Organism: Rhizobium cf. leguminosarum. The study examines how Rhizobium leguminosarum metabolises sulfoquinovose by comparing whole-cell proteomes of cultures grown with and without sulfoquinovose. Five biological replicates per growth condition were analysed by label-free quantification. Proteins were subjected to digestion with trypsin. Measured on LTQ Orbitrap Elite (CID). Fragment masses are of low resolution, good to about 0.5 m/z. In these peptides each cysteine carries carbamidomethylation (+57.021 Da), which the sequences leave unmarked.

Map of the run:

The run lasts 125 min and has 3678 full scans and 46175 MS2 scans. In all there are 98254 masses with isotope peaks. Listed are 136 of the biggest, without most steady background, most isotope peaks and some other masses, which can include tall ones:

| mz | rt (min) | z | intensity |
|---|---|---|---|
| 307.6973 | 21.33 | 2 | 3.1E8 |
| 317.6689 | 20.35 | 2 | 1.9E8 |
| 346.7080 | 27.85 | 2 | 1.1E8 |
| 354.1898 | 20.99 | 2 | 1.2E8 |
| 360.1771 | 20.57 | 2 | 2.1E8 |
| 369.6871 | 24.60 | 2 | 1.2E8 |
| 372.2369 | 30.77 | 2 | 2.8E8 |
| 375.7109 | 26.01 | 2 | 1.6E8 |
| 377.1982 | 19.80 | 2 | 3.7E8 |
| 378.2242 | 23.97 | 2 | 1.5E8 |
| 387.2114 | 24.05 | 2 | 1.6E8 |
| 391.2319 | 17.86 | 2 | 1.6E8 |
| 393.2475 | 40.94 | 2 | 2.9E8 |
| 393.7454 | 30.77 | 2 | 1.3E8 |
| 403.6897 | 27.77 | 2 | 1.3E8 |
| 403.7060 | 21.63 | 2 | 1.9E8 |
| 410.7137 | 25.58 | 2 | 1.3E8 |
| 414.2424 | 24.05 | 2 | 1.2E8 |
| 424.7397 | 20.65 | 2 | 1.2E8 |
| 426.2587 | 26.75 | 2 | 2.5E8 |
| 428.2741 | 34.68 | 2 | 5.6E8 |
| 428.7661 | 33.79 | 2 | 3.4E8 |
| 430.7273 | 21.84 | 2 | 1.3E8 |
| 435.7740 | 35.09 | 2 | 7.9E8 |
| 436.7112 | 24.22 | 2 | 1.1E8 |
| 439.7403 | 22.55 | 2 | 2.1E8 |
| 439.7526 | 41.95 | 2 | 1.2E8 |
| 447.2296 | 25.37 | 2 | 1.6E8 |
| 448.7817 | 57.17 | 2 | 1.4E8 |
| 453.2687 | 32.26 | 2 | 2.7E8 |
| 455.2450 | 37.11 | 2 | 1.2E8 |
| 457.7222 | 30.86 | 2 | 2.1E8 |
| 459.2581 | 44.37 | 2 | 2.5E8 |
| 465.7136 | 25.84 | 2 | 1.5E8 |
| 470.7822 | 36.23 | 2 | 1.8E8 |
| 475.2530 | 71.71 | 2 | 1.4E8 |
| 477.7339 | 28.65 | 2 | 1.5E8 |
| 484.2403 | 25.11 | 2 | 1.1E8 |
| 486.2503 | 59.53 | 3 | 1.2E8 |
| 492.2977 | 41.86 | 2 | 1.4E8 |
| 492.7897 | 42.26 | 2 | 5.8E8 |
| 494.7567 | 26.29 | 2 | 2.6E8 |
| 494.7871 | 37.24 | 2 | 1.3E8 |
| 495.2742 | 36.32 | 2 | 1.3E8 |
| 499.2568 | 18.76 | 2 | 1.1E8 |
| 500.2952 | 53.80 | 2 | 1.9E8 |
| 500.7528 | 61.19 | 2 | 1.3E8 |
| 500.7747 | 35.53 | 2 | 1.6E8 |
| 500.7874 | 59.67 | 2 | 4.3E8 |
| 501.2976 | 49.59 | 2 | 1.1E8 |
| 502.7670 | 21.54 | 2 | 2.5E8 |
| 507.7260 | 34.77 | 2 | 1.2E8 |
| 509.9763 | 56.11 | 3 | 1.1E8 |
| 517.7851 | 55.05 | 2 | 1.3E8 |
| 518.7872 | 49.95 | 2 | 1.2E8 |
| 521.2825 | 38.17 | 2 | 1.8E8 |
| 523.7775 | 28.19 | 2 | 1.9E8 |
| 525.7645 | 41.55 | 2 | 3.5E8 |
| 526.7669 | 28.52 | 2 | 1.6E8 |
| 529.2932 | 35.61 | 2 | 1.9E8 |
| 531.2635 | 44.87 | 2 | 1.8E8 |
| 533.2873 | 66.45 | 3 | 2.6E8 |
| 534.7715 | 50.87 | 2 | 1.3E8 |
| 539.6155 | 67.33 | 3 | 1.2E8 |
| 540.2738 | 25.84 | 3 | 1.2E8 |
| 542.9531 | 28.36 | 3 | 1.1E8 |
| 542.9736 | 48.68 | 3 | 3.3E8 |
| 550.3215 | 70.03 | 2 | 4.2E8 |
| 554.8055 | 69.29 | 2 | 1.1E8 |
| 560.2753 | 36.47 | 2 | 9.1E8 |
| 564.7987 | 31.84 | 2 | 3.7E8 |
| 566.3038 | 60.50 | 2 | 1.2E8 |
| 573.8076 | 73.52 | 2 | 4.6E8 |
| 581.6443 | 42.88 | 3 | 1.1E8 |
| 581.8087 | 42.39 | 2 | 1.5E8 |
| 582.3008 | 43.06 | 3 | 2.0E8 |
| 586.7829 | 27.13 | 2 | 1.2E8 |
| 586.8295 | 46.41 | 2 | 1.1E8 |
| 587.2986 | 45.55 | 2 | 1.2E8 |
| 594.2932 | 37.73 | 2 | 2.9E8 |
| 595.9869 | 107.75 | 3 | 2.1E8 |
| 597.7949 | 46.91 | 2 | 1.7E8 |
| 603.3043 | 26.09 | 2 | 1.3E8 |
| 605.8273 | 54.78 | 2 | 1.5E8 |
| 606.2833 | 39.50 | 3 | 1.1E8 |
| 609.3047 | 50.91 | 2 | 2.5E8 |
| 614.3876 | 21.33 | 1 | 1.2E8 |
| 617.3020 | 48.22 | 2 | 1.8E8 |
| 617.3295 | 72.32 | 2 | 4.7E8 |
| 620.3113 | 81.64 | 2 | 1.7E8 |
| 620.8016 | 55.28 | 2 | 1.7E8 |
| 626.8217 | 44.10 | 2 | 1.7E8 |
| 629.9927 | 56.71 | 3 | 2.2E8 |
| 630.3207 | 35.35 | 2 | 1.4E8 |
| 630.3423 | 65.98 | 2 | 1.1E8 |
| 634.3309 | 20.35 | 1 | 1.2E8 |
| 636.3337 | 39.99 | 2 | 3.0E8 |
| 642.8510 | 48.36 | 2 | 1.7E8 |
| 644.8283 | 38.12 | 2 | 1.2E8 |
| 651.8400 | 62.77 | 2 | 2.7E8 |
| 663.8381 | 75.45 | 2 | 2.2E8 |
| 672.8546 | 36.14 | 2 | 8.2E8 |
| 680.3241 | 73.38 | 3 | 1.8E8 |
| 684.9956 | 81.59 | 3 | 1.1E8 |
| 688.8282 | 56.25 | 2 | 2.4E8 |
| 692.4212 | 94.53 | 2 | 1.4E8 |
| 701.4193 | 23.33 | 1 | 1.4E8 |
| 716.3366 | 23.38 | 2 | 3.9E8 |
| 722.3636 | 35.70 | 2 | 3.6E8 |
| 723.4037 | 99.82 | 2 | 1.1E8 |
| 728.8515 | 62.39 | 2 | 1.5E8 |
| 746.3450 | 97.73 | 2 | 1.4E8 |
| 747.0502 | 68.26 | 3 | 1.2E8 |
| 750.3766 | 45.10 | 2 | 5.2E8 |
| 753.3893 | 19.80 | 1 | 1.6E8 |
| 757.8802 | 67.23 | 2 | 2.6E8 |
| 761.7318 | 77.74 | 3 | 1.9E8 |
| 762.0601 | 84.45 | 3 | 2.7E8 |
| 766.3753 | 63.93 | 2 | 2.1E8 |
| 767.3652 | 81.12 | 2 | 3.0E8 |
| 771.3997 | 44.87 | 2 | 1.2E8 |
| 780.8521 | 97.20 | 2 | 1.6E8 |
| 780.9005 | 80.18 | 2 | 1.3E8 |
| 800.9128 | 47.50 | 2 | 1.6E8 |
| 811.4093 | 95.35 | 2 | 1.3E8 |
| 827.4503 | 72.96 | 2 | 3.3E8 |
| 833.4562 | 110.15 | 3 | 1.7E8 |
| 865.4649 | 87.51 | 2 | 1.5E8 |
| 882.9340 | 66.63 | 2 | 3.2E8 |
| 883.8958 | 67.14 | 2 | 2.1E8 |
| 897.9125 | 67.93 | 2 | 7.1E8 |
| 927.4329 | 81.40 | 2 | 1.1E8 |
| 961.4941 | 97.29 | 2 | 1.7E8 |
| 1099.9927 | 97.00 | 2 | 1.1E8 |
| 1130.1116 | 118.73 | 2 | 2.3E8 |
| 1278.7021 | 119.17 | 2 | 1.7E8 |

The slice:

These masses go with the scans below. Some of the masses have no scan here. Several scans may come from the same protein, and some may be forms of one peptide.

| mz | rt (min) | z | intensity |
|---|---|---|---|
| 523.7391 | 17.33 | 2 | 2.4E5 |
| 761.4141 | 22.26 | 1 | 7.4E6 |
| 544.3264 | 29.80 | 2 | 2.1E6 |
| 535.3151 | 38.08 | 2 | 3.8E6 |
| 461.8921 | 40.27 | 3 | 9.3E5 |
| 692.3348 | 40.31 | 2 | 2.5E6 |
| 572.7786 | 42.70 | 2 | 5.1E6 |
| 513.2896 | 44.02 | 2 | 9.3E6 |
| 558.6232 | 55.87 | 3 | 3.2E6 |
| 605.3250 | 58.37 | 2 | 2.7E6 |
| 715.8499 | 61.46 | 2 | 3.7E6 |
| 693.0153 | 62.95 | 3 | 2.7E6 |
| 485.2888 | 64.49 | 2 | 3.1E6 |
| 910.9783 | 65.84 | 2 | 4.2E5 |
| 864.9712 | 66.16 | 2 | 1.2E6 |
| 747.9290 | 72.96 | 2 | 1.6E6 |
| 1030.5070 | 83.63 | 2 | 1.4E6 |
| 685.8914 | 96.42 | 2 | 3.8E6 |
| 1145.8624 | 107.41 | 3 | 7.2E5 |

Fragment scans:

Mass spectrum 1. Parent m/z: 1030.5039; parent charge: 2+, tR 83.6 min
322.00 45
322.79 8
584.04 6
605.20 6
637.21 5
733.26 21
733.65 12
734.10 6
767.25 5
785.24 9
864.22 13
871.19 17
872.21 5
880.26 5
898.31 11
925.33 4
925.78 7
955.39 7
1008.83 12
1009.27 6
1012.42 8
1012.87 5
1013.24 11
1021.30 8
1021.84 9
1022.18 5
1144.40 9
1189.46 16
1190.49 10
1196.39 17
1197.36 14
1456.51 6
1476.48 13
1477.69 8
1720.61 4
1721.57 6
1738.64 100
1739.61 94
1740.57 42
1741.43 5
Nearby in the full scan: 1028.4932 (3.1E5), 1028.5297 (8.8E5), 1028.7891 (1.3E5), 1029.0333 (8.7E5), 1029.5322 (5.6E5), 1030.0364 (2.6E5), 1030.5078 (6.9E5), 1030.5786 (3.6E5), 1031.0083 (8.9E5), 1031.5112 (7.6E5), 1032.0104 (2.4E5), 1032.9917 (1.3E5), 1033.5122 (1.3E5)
Assignment: (pyro)-QVPTGEIRPVEGTEFDFR
Probability correct: 90%
Alternative assignments: none in contention
Assignments: y2 = 322.00; y4 = 584.04; y7 = 871.19; y10 = 1196.39; y12++ = 733.26; y16++ = 925.78; b8 = 864.22; b11 = 1189.46; b14 = 1476.48; b16 = 1738.64; b16-H2O = 1720.61; b16-NH3 = 1721.57; precursor-H2O++ = 1021.30; y7 iso1 = 872.21; b11 iso1 = 1190.49; y10 iso1 = 1197.36; b16 iso1 = 1739.61

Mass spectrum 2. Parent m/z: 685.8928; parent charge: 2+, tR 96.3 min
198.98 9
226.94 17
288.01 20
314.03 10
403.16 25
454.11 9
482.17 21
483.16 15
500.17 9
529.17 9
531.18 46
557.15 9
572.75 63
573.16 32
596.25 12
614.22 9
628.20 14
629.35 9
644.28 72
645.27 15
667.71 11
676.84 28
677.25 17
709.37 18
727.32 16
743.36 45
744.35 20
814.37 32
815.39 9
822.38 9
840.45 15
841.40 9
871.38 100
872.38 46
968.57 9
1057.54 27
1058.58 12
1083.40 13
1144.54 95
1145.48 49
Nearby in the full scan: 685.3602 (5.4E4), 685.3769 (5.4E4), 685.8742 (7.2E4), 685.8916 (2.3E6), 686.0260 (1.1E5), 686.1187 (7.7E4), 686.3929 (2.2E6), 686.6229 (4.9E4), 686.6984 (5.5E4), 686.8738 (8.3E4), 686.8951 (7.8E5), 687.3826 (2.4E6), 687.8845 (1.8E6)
Assignment: IISWGAVIQDLR
Probability correct: 99%
Alternative assignments: none in contention
Assignments: y2 = 288.01; y3 = 403.16; y4 = 531.18; y5 = 644.28; y6 = 743.36; y7 = 814.37; y8 = 871.38; y9 = 1057.54; y10 = 1144.54; y10++ = 572.75; b2 = 226.94; b3 = 314.03; b4 = 500.17; b5 = 557.15; b6 = 628.20; b7 = 727.32; b8 = 840.45; b9 = 968.57; b10 = 1083.40; b4-H2O = 482.17; b7-H2O = 709.37; b8-H2O = 822.38; a2 = 198.98; a5 or y9++ = 529.17; precursor-H2O++ = 676.84; y5 iso1 = 645.27; y6 iso1 = 744.35; y7 iso1 = 815.39; b8 iso1 = 841.40; y8 iso1 = 872.38; y9 iso1 = 1058.58; y10 iso1 = 1145.48

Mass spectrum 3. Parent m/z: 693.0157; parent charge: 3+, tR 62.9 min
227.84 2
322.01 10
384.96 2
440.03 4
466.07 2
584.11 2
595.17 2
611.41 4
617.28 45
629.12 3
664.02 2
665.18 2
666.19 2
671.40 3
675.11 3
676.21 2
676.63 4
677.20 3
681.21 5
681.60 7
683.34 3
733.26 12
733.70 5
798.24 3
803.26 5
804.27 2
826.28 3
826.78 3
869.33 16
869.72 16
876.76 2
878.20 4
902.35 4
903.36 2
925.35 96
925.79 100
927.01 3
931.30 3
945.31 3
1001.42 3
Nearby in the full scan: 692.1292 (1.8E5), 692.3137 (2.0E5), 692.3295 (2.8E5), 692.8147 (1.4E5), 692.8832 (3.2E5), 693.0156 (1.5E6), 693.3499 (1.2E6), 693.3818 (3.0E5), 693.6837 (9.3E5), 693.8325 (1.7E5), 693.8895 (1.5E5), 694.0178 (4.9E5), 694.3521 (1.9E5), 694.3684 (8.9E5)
Against scan 1, the neutral mass is about 17.03 Da heavier. Recurring here: that scan's y2, y12++ and y16++.
Assignment: QVPTGEIRPVEGTEFDFR
Probability correct: 99%
Alternative assignments: none in contention
Assignments: y2 = 322.01; y12++ = 733.26; y16++ = 925.79; y16+++ = 617.28; b16-H2O++ = 869.33

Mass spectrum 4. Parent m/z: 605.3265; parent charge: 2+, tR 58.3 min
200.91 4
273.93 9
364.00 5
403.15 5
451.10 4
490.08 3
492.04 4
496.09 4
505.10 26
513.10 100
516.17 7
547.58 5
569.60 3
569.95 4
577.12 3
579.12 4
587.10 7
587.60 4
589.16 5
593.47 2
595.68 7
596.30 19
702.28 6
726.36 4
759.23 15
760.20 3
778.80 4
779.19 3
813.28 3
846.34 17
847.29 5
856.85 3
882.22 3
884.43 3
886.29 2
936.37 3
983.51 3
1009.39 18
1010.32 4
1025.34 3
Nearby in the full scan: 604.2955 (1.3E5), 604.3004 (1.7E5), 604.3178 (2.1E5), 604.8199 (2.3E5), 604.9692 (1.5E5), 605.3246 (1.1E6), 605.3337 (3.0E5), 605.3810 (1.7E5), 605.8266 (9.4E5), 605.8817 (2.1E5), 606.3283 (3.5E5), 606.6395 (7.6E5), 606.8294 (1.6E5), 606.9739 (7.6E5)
Assignment: SLYSGVSLEVR
Probability correct: 99%
Alternative assignments: none in contention
Assignments: y2 = 273.93; y3 = 403.15; y4 = 516.17; y6 = 702.28; y7 = 759.23; y8 = 846.34; y9 = 1009.39; y9++ = 505.10; b2 = 200.91; b3 = 364.00; b4 = 451.10; b9 = 936.37; b5-H2O = 490.08; b6-H2O = 589.16; precursor-H2O++ = 596.30; y7 iso1 = 760.20; y8 iso1 = 847.29; y9 iso1 = 1010.32

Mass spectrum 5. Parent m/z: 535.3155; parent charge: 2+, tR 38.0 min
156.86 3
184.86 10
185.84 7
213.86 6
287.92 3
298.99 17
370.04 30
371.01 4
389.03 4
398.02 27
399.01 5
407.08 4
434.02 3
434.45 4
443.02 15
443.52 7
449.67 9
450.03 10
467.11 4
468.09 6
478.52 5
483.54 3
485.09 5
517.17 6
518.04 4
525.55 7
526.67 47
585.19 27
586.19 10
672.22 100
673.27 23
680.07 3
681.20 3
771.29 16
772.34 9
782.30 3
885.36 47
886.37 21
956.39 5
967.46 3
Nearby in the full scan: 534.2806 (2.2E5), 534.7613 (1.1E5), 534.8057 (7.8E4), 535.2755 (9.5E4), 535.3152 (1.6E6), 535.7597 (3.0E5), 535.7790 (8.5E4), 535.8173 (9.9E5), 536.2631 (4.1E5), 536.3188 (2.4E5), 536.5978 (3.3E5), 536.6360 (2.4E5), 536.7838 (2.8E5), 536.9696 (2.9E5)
Assignment: LANVSPVLEK
Probability correct: 99%
Alternative assignments: none in contention
Assignments: y3 = 389.03; y5 = 585.19; y6 = 672.22; y7 = 771.29; y8 = 885.36; y8++ = 443.02; y9 = 956.39; y9++ = 478.52; b2 = 184.86; b3 = 298.99; b4 = 398.02; b5 = 485.09; b7 = 681.20; b5-H2O = 467.11; b5-NH3 = 468.09; a2 = 156.86; a4 = 370.04; b4 iso1 = 399.01; y5 iso1 = 586.19; y6 iso1 = 673.27; y7 iso1 = 772.34; y8 iso1 = 886.37

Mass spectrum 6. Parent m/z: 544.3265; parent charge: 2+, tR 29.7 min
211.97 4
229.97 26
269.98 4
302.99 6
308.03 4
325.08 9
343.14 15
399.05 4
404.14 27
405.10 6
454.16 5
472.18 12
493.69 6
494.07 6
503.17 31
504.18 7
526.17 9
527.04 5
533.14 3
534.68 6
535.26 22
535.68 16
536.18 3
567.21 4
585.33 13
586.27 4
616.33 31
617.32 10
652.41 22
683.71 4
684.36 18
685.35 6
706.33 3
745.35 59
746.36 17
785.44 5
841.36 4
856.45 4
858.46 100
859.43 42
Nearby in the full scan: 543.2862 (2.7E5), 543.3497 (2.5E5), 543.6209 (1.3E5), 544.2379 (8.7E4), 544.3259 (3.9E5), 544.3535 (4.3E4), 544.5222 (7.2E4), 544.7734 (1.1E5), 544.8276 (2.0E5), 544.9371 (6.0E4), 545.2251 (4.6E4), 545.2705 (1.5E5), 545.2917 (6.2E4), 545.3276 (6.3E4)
Assignment: TKLELVTAGR
Probability correct: 99%
Alternative assignments: none in contention
Assignments: y3 = 302.99; y4 = 404.14; y5 = 503.17; y6 = 616.33; y7 = 745.35; y8 = 858.46; y9++ = 493.69; b2 = 229.97; b3 = 343.14; b4 = 472.18; b5 = 585.33; b6 = 684.36; b7 = 785.44; b8 = 856.45; y8-NH3 = 841.36; b2-H2O = 211.97; b3-H2O = 325.08; b4-H2O = 454.16; b5-H2O = 567.21; precursor-H2O++ = 535.26; y4 iso1 = 405.10; y5 iso1 = 504.18; b5 iso1 = 586.27; y6 iso1 = 617.32; b6 iso1 = 685.35; y7 iso1 = 746.36; y8 iso1 = 859.43

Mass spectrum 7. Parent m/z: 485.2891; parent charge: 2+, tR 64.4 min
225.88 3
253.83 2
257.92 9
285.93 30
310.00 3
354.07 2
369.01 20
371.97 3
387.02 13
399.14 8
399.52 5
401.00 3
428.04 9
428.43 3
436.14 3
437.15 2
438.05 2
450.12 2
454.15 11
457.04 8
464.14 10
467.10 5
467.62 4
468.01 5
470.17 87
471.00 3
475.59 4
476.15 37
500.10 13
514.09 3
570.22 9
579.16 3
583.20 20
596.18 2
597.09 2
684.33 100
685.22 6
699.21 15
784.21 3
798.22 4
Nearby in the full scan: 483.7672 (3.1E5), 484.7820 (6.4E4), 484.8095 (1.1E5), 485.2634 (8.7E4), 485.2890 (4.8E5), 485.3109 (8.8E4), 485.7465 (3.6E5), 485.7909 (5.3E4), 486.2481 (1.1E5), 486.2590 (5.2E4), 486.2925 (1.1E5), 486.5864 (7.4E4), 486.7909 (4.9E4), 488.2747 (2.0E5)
Assignment: DGITIPVVR
Probability correct: 99%
Alternative assignments: none in contention
Assignments: y4 = 470.17; y5 = 583.20; y6 = 684.33; y7++ = 399.14; y8++ = 428.04; b3 = 285.93; b4 = 387.02; b5 = 500.10; b4-H2O = 369.01; b6-H2O = 579.16; a3 = 257.92; precursor-H2O++ = 476.15; y4 iso1 = 471.00; y6 iso1 = 685.22

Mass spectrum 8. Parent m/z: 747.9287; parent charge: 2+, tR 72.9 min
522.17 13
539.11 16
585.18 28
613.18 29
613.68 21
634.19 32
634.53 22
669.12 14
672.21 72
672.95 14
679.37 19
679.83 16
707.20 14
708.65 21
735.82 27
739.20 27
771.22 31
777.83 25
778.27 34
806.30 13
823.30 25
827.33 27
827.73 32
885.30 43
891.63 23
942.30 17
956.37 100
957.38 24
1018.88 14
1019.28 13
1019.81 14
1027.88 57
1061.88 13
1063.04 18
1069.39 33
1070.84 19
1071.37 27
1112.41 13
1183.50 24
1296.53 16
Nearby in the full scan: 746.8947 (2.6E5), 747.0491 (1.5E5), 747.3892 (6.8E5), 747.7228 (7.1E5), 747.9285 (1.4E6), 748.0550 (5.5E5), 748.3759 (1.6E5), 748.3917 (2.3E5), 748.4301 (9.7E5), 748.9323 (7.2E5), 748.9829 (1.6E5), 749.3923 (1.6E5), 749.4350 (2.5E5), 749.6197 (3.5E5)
Against scan 5, this peptide measures about 425.23 Da heavier. Recurring here: that scan's y5, y6, y7, y8 and y9. Moved by the same mass: that scan's b4 to 823.30 (b8 here).
Assignment: PTLNLANVSPVLEK
Probability correct: 99%
Alternative assignments: none in contention
Assignments: y5 = 585.18; y6 = 672.21; y7 = 771.22; y8 = 885.30; y9 = 956.37; y10 = 1069.39; y11 = 1183.50; y12 = 1296.53; b5 = 539.11; b8 = 823.30; b5-NH3 = 522.17; b7-NH3 = 707.20; b8-NH3 = 806.30; y9 iso1 = 957.38

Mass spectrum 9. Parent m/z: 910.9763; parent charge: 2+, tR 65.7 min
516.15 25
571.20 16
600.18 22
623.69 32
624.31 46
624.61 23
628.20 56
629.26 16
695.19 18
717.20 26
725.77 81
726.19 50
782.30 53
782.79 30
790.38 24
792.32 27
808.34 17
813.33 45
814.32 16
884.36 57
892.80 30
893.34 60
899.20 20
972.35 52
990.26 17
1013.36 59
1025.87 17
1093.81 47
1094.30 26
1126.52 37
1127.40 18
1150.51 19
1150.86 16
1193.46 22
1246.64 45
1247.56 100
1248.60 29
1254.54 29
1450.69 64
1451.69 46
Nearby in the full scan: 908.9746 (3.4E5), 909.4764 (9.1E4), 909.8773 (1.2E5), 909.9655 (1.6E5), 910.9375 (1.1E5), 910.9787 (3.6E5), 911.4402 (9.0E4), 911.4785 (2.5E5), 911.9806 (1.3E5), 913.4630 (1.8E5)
Assignment: EQLPVQLEAGQGPDIAR
Probability correct: 99%
Alternative assignments: none in contention
Assignments: y5 = 571.20; y6 = 628.20; y8 = 813.33; y9 = 884.36; y10 = 1013.36; y11 = 1126.52; y12 = 1254.54; y14 = 1450.69; y14++ = 725.77; y15++ = 782.30; b6 = 695.19; b7 = 808.34; b11 = 1193.46; b7-H2O = 790.38; y6 iso1 = 629.26; y8 iso1 = 814.32; y11 iso1 = 1127.40; y14 iso1 = 1451.69

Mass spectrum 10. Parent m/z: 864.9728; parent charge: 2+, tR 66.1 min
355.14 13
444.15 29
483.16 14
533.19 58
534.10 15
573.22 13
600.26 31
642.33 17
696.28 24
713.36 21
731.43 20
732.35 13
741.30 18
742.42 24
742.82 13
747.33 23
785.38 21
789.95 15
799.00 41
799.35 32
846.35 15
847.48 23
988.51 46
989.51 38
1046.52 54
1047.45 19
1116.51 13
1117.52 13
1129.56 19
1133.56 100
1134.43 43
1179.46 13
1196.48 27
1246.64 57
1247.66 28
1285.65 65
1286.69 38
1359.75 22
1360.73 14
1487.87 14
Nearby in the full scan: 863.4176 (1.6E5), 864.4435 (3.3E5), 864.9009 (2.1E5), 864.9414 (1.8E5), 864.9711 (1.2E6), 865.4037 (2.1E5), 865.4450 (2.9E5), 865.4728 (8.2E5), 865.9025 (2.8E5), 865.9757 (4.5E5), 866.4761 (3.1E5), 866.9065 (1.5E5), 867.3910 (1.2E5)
Assignment: LQGAIISGGGQFRPTLN
Probability correct: 99%
Alternative assignments: none in contention
Assignments: y4 = 444.15; y5 = 600.26; y6 = 747.33; y9 = 989.51; y10 = 1046.52; y11 = 1133.56; y12 = 1246.64; y13 = 1359.75; y15 = 1487.87; b5 = 483.16; b12 = 1129.56; b13 = 1285.65; b15++ = 742.42; b16++ = 799.00; y11-NH3 = 1116.51; y10 iso1 = 1047.45; y11 iso1 = 1134.43; y12 iso1 = 1247.66; b13 iso1 = 1286.69; y13 iso1 = 1360.73

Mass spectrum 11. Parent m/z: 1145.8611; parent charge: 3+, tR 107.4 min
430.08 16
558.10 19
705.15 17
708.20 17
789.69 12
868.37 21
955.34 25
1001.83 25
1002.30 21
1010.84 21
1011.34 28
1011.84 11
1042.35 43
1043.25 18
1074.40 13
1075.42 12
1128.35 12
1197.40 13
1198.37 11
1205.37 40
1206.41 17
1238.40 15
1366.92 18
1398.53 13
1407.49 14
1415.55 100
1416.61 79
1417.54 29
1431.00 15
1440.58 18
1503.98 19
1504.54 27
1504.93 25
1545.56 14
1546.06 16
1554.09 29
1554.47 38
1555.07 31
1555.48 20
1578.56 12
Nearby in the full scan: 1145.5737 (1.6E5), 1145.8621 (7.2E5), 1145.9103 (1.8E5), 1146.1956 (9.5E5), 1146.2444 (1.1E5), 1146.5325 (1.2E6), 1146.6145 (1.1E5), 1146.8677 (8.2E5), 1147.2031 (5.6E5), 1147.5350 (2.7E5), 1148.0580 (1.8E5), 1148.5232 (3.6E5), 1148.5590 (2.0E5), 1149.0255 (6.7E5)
Assignment: LEGHDAPLQLGFDDFDSYPLYSSYFGATPGR
Probability correct: 90%
Alternative assignments: none in contention
Assignments: y4 = 430.08; y6 = 558.10; y7 = 705.15; y8 = 868.37; y9 = 955.34; y10 = 1042.35; y11 = 1205.37; y13 = 1415.55; y13++ = 708.20; y14 = 1578.56; y14++ = 789.69; y22++ = 1238.40; y25++ = 1407.49; b10 = 1074.40; b18++ = 1011.34; b21++ = 1197.40; b27++ = 1503.98; b28++ = 1554.47; b18-H2O++ = 1001.83; b25-NH3++ or b25-H2O++ = 1431.00; b28-NH3++ or b28-H2O++ = 1545.56; y10 iso1 = 1043.25; y11 iso1 = 1206.41; y13 iso1 = 1416.61

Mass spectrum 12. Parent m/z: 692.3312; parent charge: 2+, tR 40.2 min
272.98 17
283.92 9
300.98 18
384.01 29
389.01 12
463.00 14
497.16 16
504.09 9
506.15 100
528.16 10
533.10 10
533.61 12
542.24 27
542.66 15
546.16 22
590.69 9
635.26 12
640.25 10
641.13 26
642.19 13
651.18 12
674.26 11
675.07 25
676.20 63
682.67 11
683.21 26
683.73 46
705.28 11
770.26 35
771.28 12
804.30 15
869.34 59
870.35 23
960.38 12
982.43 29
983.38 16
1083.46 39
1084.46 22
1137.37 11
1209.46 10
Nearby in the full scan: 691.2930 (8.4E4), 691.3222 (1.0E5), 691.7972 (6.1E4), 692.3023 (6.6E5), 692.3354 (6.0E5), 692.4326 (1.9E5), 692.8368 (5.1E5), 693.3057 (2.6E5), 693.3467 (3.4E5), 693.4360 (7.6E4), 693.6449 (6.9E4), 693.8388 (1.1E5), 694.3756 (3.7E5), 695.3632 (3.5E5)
Assignment: NWTIVEHDVDR
Probability correct: 90%
Alternative assignments: none in contention
Assignments: y3 = 389.01; y4 = 504.09; y5 = 641.13; y6 = 770.26; y7 = 869.34; y8 = 982.43; y9 = 1083.46; y9++ = 542.24; y10++ = 635.26; b2 = 300.98; b10 = 1209.46; b3-H2O = 384.01; b4-H2O = 497.16; a2 or y2-NH3 = 272.98; precursor-H2O++ = 683.73; y5 iso1 = 642.19; y6 iso1 = 771.28; y7 iso1 = 870.35; y8 iso1 = 983.38; y9 iso1 = 1084.46

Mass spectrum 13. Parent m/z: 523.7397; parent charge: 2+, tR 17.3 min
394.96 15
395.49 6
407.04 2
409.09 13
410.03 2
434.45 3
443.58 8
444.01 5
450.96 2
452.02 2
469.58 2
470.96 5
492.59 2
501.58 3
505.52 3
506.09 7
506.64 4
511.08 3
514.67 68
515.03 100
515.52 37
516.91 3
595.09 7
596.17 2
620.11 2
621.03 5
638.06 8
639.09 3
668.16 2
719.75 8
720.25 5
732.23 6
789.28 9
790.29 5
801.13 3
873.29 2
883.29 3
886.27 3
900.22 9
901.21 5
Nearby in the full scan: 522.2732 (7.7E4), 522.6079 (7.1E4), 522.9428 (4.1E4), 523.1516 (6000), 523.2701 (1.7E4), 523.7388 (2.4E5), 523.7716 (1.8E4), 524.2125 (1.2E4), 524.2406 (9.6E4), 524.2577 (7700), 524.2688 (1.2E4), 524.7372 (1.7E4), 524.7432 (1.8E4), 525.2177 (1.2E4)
Assignment: no confident match

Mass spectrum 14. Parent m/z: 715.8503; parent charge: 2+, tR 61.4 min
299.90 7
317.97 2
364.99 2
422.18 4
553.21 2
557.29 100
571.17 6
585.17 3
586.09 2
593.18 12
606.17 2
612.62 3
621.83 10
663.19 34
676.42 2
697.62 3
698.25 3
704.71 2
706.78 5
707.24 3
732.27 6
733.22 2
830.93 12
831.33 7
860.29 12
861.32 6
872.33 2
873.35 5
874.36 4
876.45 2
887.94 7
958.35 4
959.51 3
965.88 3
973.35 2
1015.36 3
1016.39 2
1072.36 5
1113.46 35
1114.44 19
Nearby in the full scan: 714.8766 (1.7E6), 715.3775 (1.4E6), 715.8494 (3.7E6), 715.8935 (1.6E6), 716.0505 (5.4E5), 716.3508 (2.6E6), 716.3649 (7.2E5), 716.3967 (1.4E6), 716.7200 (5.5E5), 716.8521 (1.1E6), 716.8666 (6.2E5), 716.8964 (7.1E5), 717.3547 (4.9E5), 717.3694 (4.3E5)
Assignment: STEPGVQFYAGFK
Probability correct: 99%
Alternative assignments: none in contention
Assignments: y4 = 422.18; y5 = 585.17; y6 = 732.27; y7 = 860.29; y10 = 1113.46; y10++ = 557.29; y11++ = 621.83; b3 = 317.97; b6 = 571.17; y12-H2O++ = 663.19; b6-H2O = 553.21; precursor-H2O++ = 706.78; y6 iso1 = 733.22; y7 iso1 = 861.32; y10 iso1 = 1114.44

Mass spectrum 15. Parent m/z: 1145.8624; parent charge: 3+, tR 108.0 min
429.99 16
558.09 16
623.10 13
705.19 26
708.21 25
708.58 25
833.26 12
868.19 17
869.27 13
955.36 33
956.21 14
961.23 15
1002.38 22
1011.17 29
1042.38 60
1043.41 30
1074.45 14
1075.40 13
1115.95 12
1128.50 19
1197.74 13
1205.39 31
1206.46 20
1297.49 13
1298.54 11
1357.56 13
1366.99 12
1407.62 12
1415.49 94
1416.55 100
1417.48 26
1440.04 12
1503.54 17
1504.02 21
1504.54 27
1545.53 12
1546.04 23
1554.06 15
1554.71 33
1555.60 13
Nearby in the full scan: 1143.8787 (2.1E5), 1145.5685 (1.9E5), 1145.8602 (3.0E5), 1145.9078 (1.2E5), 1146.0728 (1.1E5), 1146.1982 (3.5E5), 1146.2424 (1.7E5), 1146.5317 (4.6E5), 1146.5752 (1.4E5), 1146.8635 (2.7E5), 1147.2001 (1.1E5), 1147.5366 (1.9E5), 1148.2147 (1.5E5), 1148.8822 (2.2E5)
Same precursor as scan 11. The peaks in common include that scan's y7, y8, y9, y10, y11, y13, y13++ and y25++.
Assignment: LEGHDAPLQLGFDDFDSYPLYSSYFGATPGR
Probability correct: 90%
Alternative assignments: none in contention
Assignments: y4 = 429.99; y6 = 558.09; y7 = 705.19; y8 = 868.19; y9 = 955.36; y10 = 1042.38; y11 = 1205.39; y13 = 1415.49; y13++ = 708.21; y25++ = 1407.62; b6 = 623.10; b9 = 961.23; b10 = 1074.45; b18++ = 1011.17; b20++ = 1115.95; b21++ = 1197.74; b25++ = 1440.04; b27++ = 1504.02; b28++ = 1554.06; b8 or y15++ = 833.26; b18-NH3++ or b18-H2O++ = 1002.38; b24-NH3++ or b24-H2O++ = 1357.56; b28-NH3++ or b28-H2O++ = 1545.53; y9 iso1 = 956.21; y10 iso1 = 1043.41; y11 iso1 = 1206.46; y13 iso1 = 1416.55

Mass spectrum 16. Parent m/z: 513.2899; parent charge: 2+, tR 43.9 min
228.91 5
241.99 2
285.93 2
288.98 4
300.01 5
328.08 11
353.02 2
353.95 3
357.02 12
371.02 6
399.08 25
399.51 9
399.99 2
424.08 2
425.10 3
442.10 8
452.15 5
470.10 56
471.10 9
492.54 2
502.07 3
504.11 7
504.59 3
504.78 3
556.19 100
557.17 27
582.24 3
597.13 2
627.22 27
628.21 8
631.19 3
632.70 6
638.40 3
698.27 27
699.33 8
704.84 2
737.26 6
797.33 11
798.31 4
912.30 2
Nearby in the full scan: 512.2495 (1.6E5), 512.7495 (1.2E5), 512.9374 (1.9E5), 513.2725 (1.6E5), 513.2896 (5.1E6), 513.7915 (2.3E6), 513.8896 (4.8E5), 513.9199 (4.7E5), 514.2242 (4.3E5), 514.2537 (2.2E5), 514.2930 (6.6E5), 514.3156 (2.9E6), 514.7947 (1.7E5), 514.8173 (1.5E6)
Assignment: LDVAAPGIGGR
Probability correct: 99%
Alternative assignments: none in contention
Assignments: y3 = 288.98; y6 = 556.19; y7 = 627.22; y8 = 698.27; y9 = 797.33; y9++ = 399.51; y10 = 912.30; b2 = 228.91; b3 = 328.08; b4 = 399.08; b5 = 470.10; b8 = 737.26; b5-H2O = 452.15; a3 = 300.01; a4 = 371.02; b5 iso1 = 471.10; y6 iso1 = 557.17; y7 iso1 = 628.21; y8 iso1 = 699.33; y9 iso1 = 798.31

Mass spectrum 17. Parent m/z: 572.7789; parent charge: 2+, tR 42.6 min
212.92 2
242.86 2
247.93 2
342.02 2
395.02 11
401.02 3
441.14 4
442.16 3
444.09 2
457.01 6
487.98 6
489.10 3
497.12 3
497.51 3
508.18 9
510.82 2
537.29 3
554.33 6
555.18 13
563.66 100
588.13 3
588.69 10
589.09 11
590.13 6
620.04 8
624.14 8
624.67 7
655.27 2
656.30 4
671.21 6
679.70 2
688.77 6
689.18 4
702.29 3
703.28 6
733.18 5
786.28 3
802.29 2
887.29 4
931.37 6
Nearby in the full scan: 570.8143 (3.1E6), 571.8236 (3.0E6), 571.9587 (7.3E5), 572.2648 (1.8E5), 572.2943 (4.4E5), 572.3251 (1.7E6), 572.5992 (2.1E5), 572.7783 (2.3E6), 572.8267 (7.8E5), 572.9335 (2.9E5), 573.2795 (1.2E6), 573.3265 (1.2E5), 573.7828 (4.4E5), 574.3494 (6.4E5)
Assignment: QETDYIFTK
Probability correct: 95%
Alternative assignments: none in contention
Assignments: y2 = 247.93; y3 = 395.02; y4 = 508.18; y5 = 671.21; y6 = 786.28; y7 = 887.29; y7++ = 444.09; b3-NH3 = 342.02; b4-NH3 = 457.01; b5-NH3 = 620.04; b6-NH3 = 733.18; precursor-H2O++ = 563.66

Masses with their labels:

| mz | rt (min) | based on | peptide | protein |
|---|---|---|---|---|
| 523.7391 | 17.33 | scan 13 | no label | - |
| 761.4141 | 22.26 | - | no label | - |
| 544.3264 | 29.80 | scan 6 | TKLELVTAGR | Peptidase S49 (A0A179BJL4) |
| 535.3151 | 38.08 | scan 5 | LANVSPVLEK | Peptidase S49 (A0A179BJL4) |
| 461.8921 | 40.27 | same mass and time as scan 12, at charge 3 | NWTIVEHDVDR | Aldose 1-epimerase (A0A154IRJ0) |
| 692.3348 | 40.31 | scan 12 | NWTIVEHDVDR | Aldose 1-epimerase (A0A154IRJ0) |
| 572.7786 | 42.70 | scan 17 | QETDYIFTK | Aldose 1-epimerase (A0A154IRJ0) |
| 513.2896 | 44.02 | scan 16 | LDVAAPGIGGR | Aldose 1-epimerase (A0A154IRJ0) |
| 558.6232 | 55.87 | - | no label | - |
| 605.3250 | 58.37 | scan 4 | SLYSGVSLEVR | Aldose 1-epimerase (A0A154IRJ0) |
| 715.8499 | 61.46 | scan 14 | STEPGVQFYAGFK | Aldose 1-epimerase (A0A154IRJ0) |
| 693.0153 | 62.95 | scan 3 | QVPTGEIRPVEGTEFDFR | Aldose 1-epimerase (A0A154IRJ0) |
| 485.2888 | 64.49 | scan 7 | DGITIPVVR | Peptidase S49 (A0A179BJL4) |
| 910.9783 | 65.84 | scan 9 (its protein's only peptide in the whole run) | EQLPVQLEAGQGPDIAR | sn-glycerol-3-phosphate-binding periplasmic protein UgpB (A0AAJ1A5T1) (rests on one peptide) |
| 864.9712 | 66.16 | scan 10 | LQGAIISGGGQFRPTLN | Peptidase S49 (A0A179BJL4) |
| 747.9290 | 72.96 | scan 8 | PTLNLANVSPVLEK | Peptidase S49 (A0A179BJL4) |
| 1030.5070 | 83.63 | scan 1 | (pyro)-QVPTGEIRPVEGTEFDFR | Aldose 1-epimerase (A0A154IRJ0) |
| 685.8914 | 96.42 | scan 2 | IISWGAVIQDLR | Aldose 1-epimerase (A0A154IRJ0) |
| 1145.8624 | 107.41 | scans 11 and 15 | LEGHDAPLQLGFDDFDSYPLYSSYFGATPGR | a variant or close relative of Aldose 1-epimerase (A0A154IRJ0) |

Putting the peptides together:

- Scans 1, 2, 3, 4, 11, 12, 14, 15, 16 and 17: 8 peptides of Aldose 1-epimerase (A4A59_06890, A0A154IRJ0, Rhizobium leguminosarum) or of its close relatives.
- Scans 5, 6, 7, 8 and 10: 5 peptides of Peptidase S49 (A4U53_27665, A0A179BJL4, Rhizobium leguminosarum). These scans cover residues 16-51 and 236-245 of its 286 residues.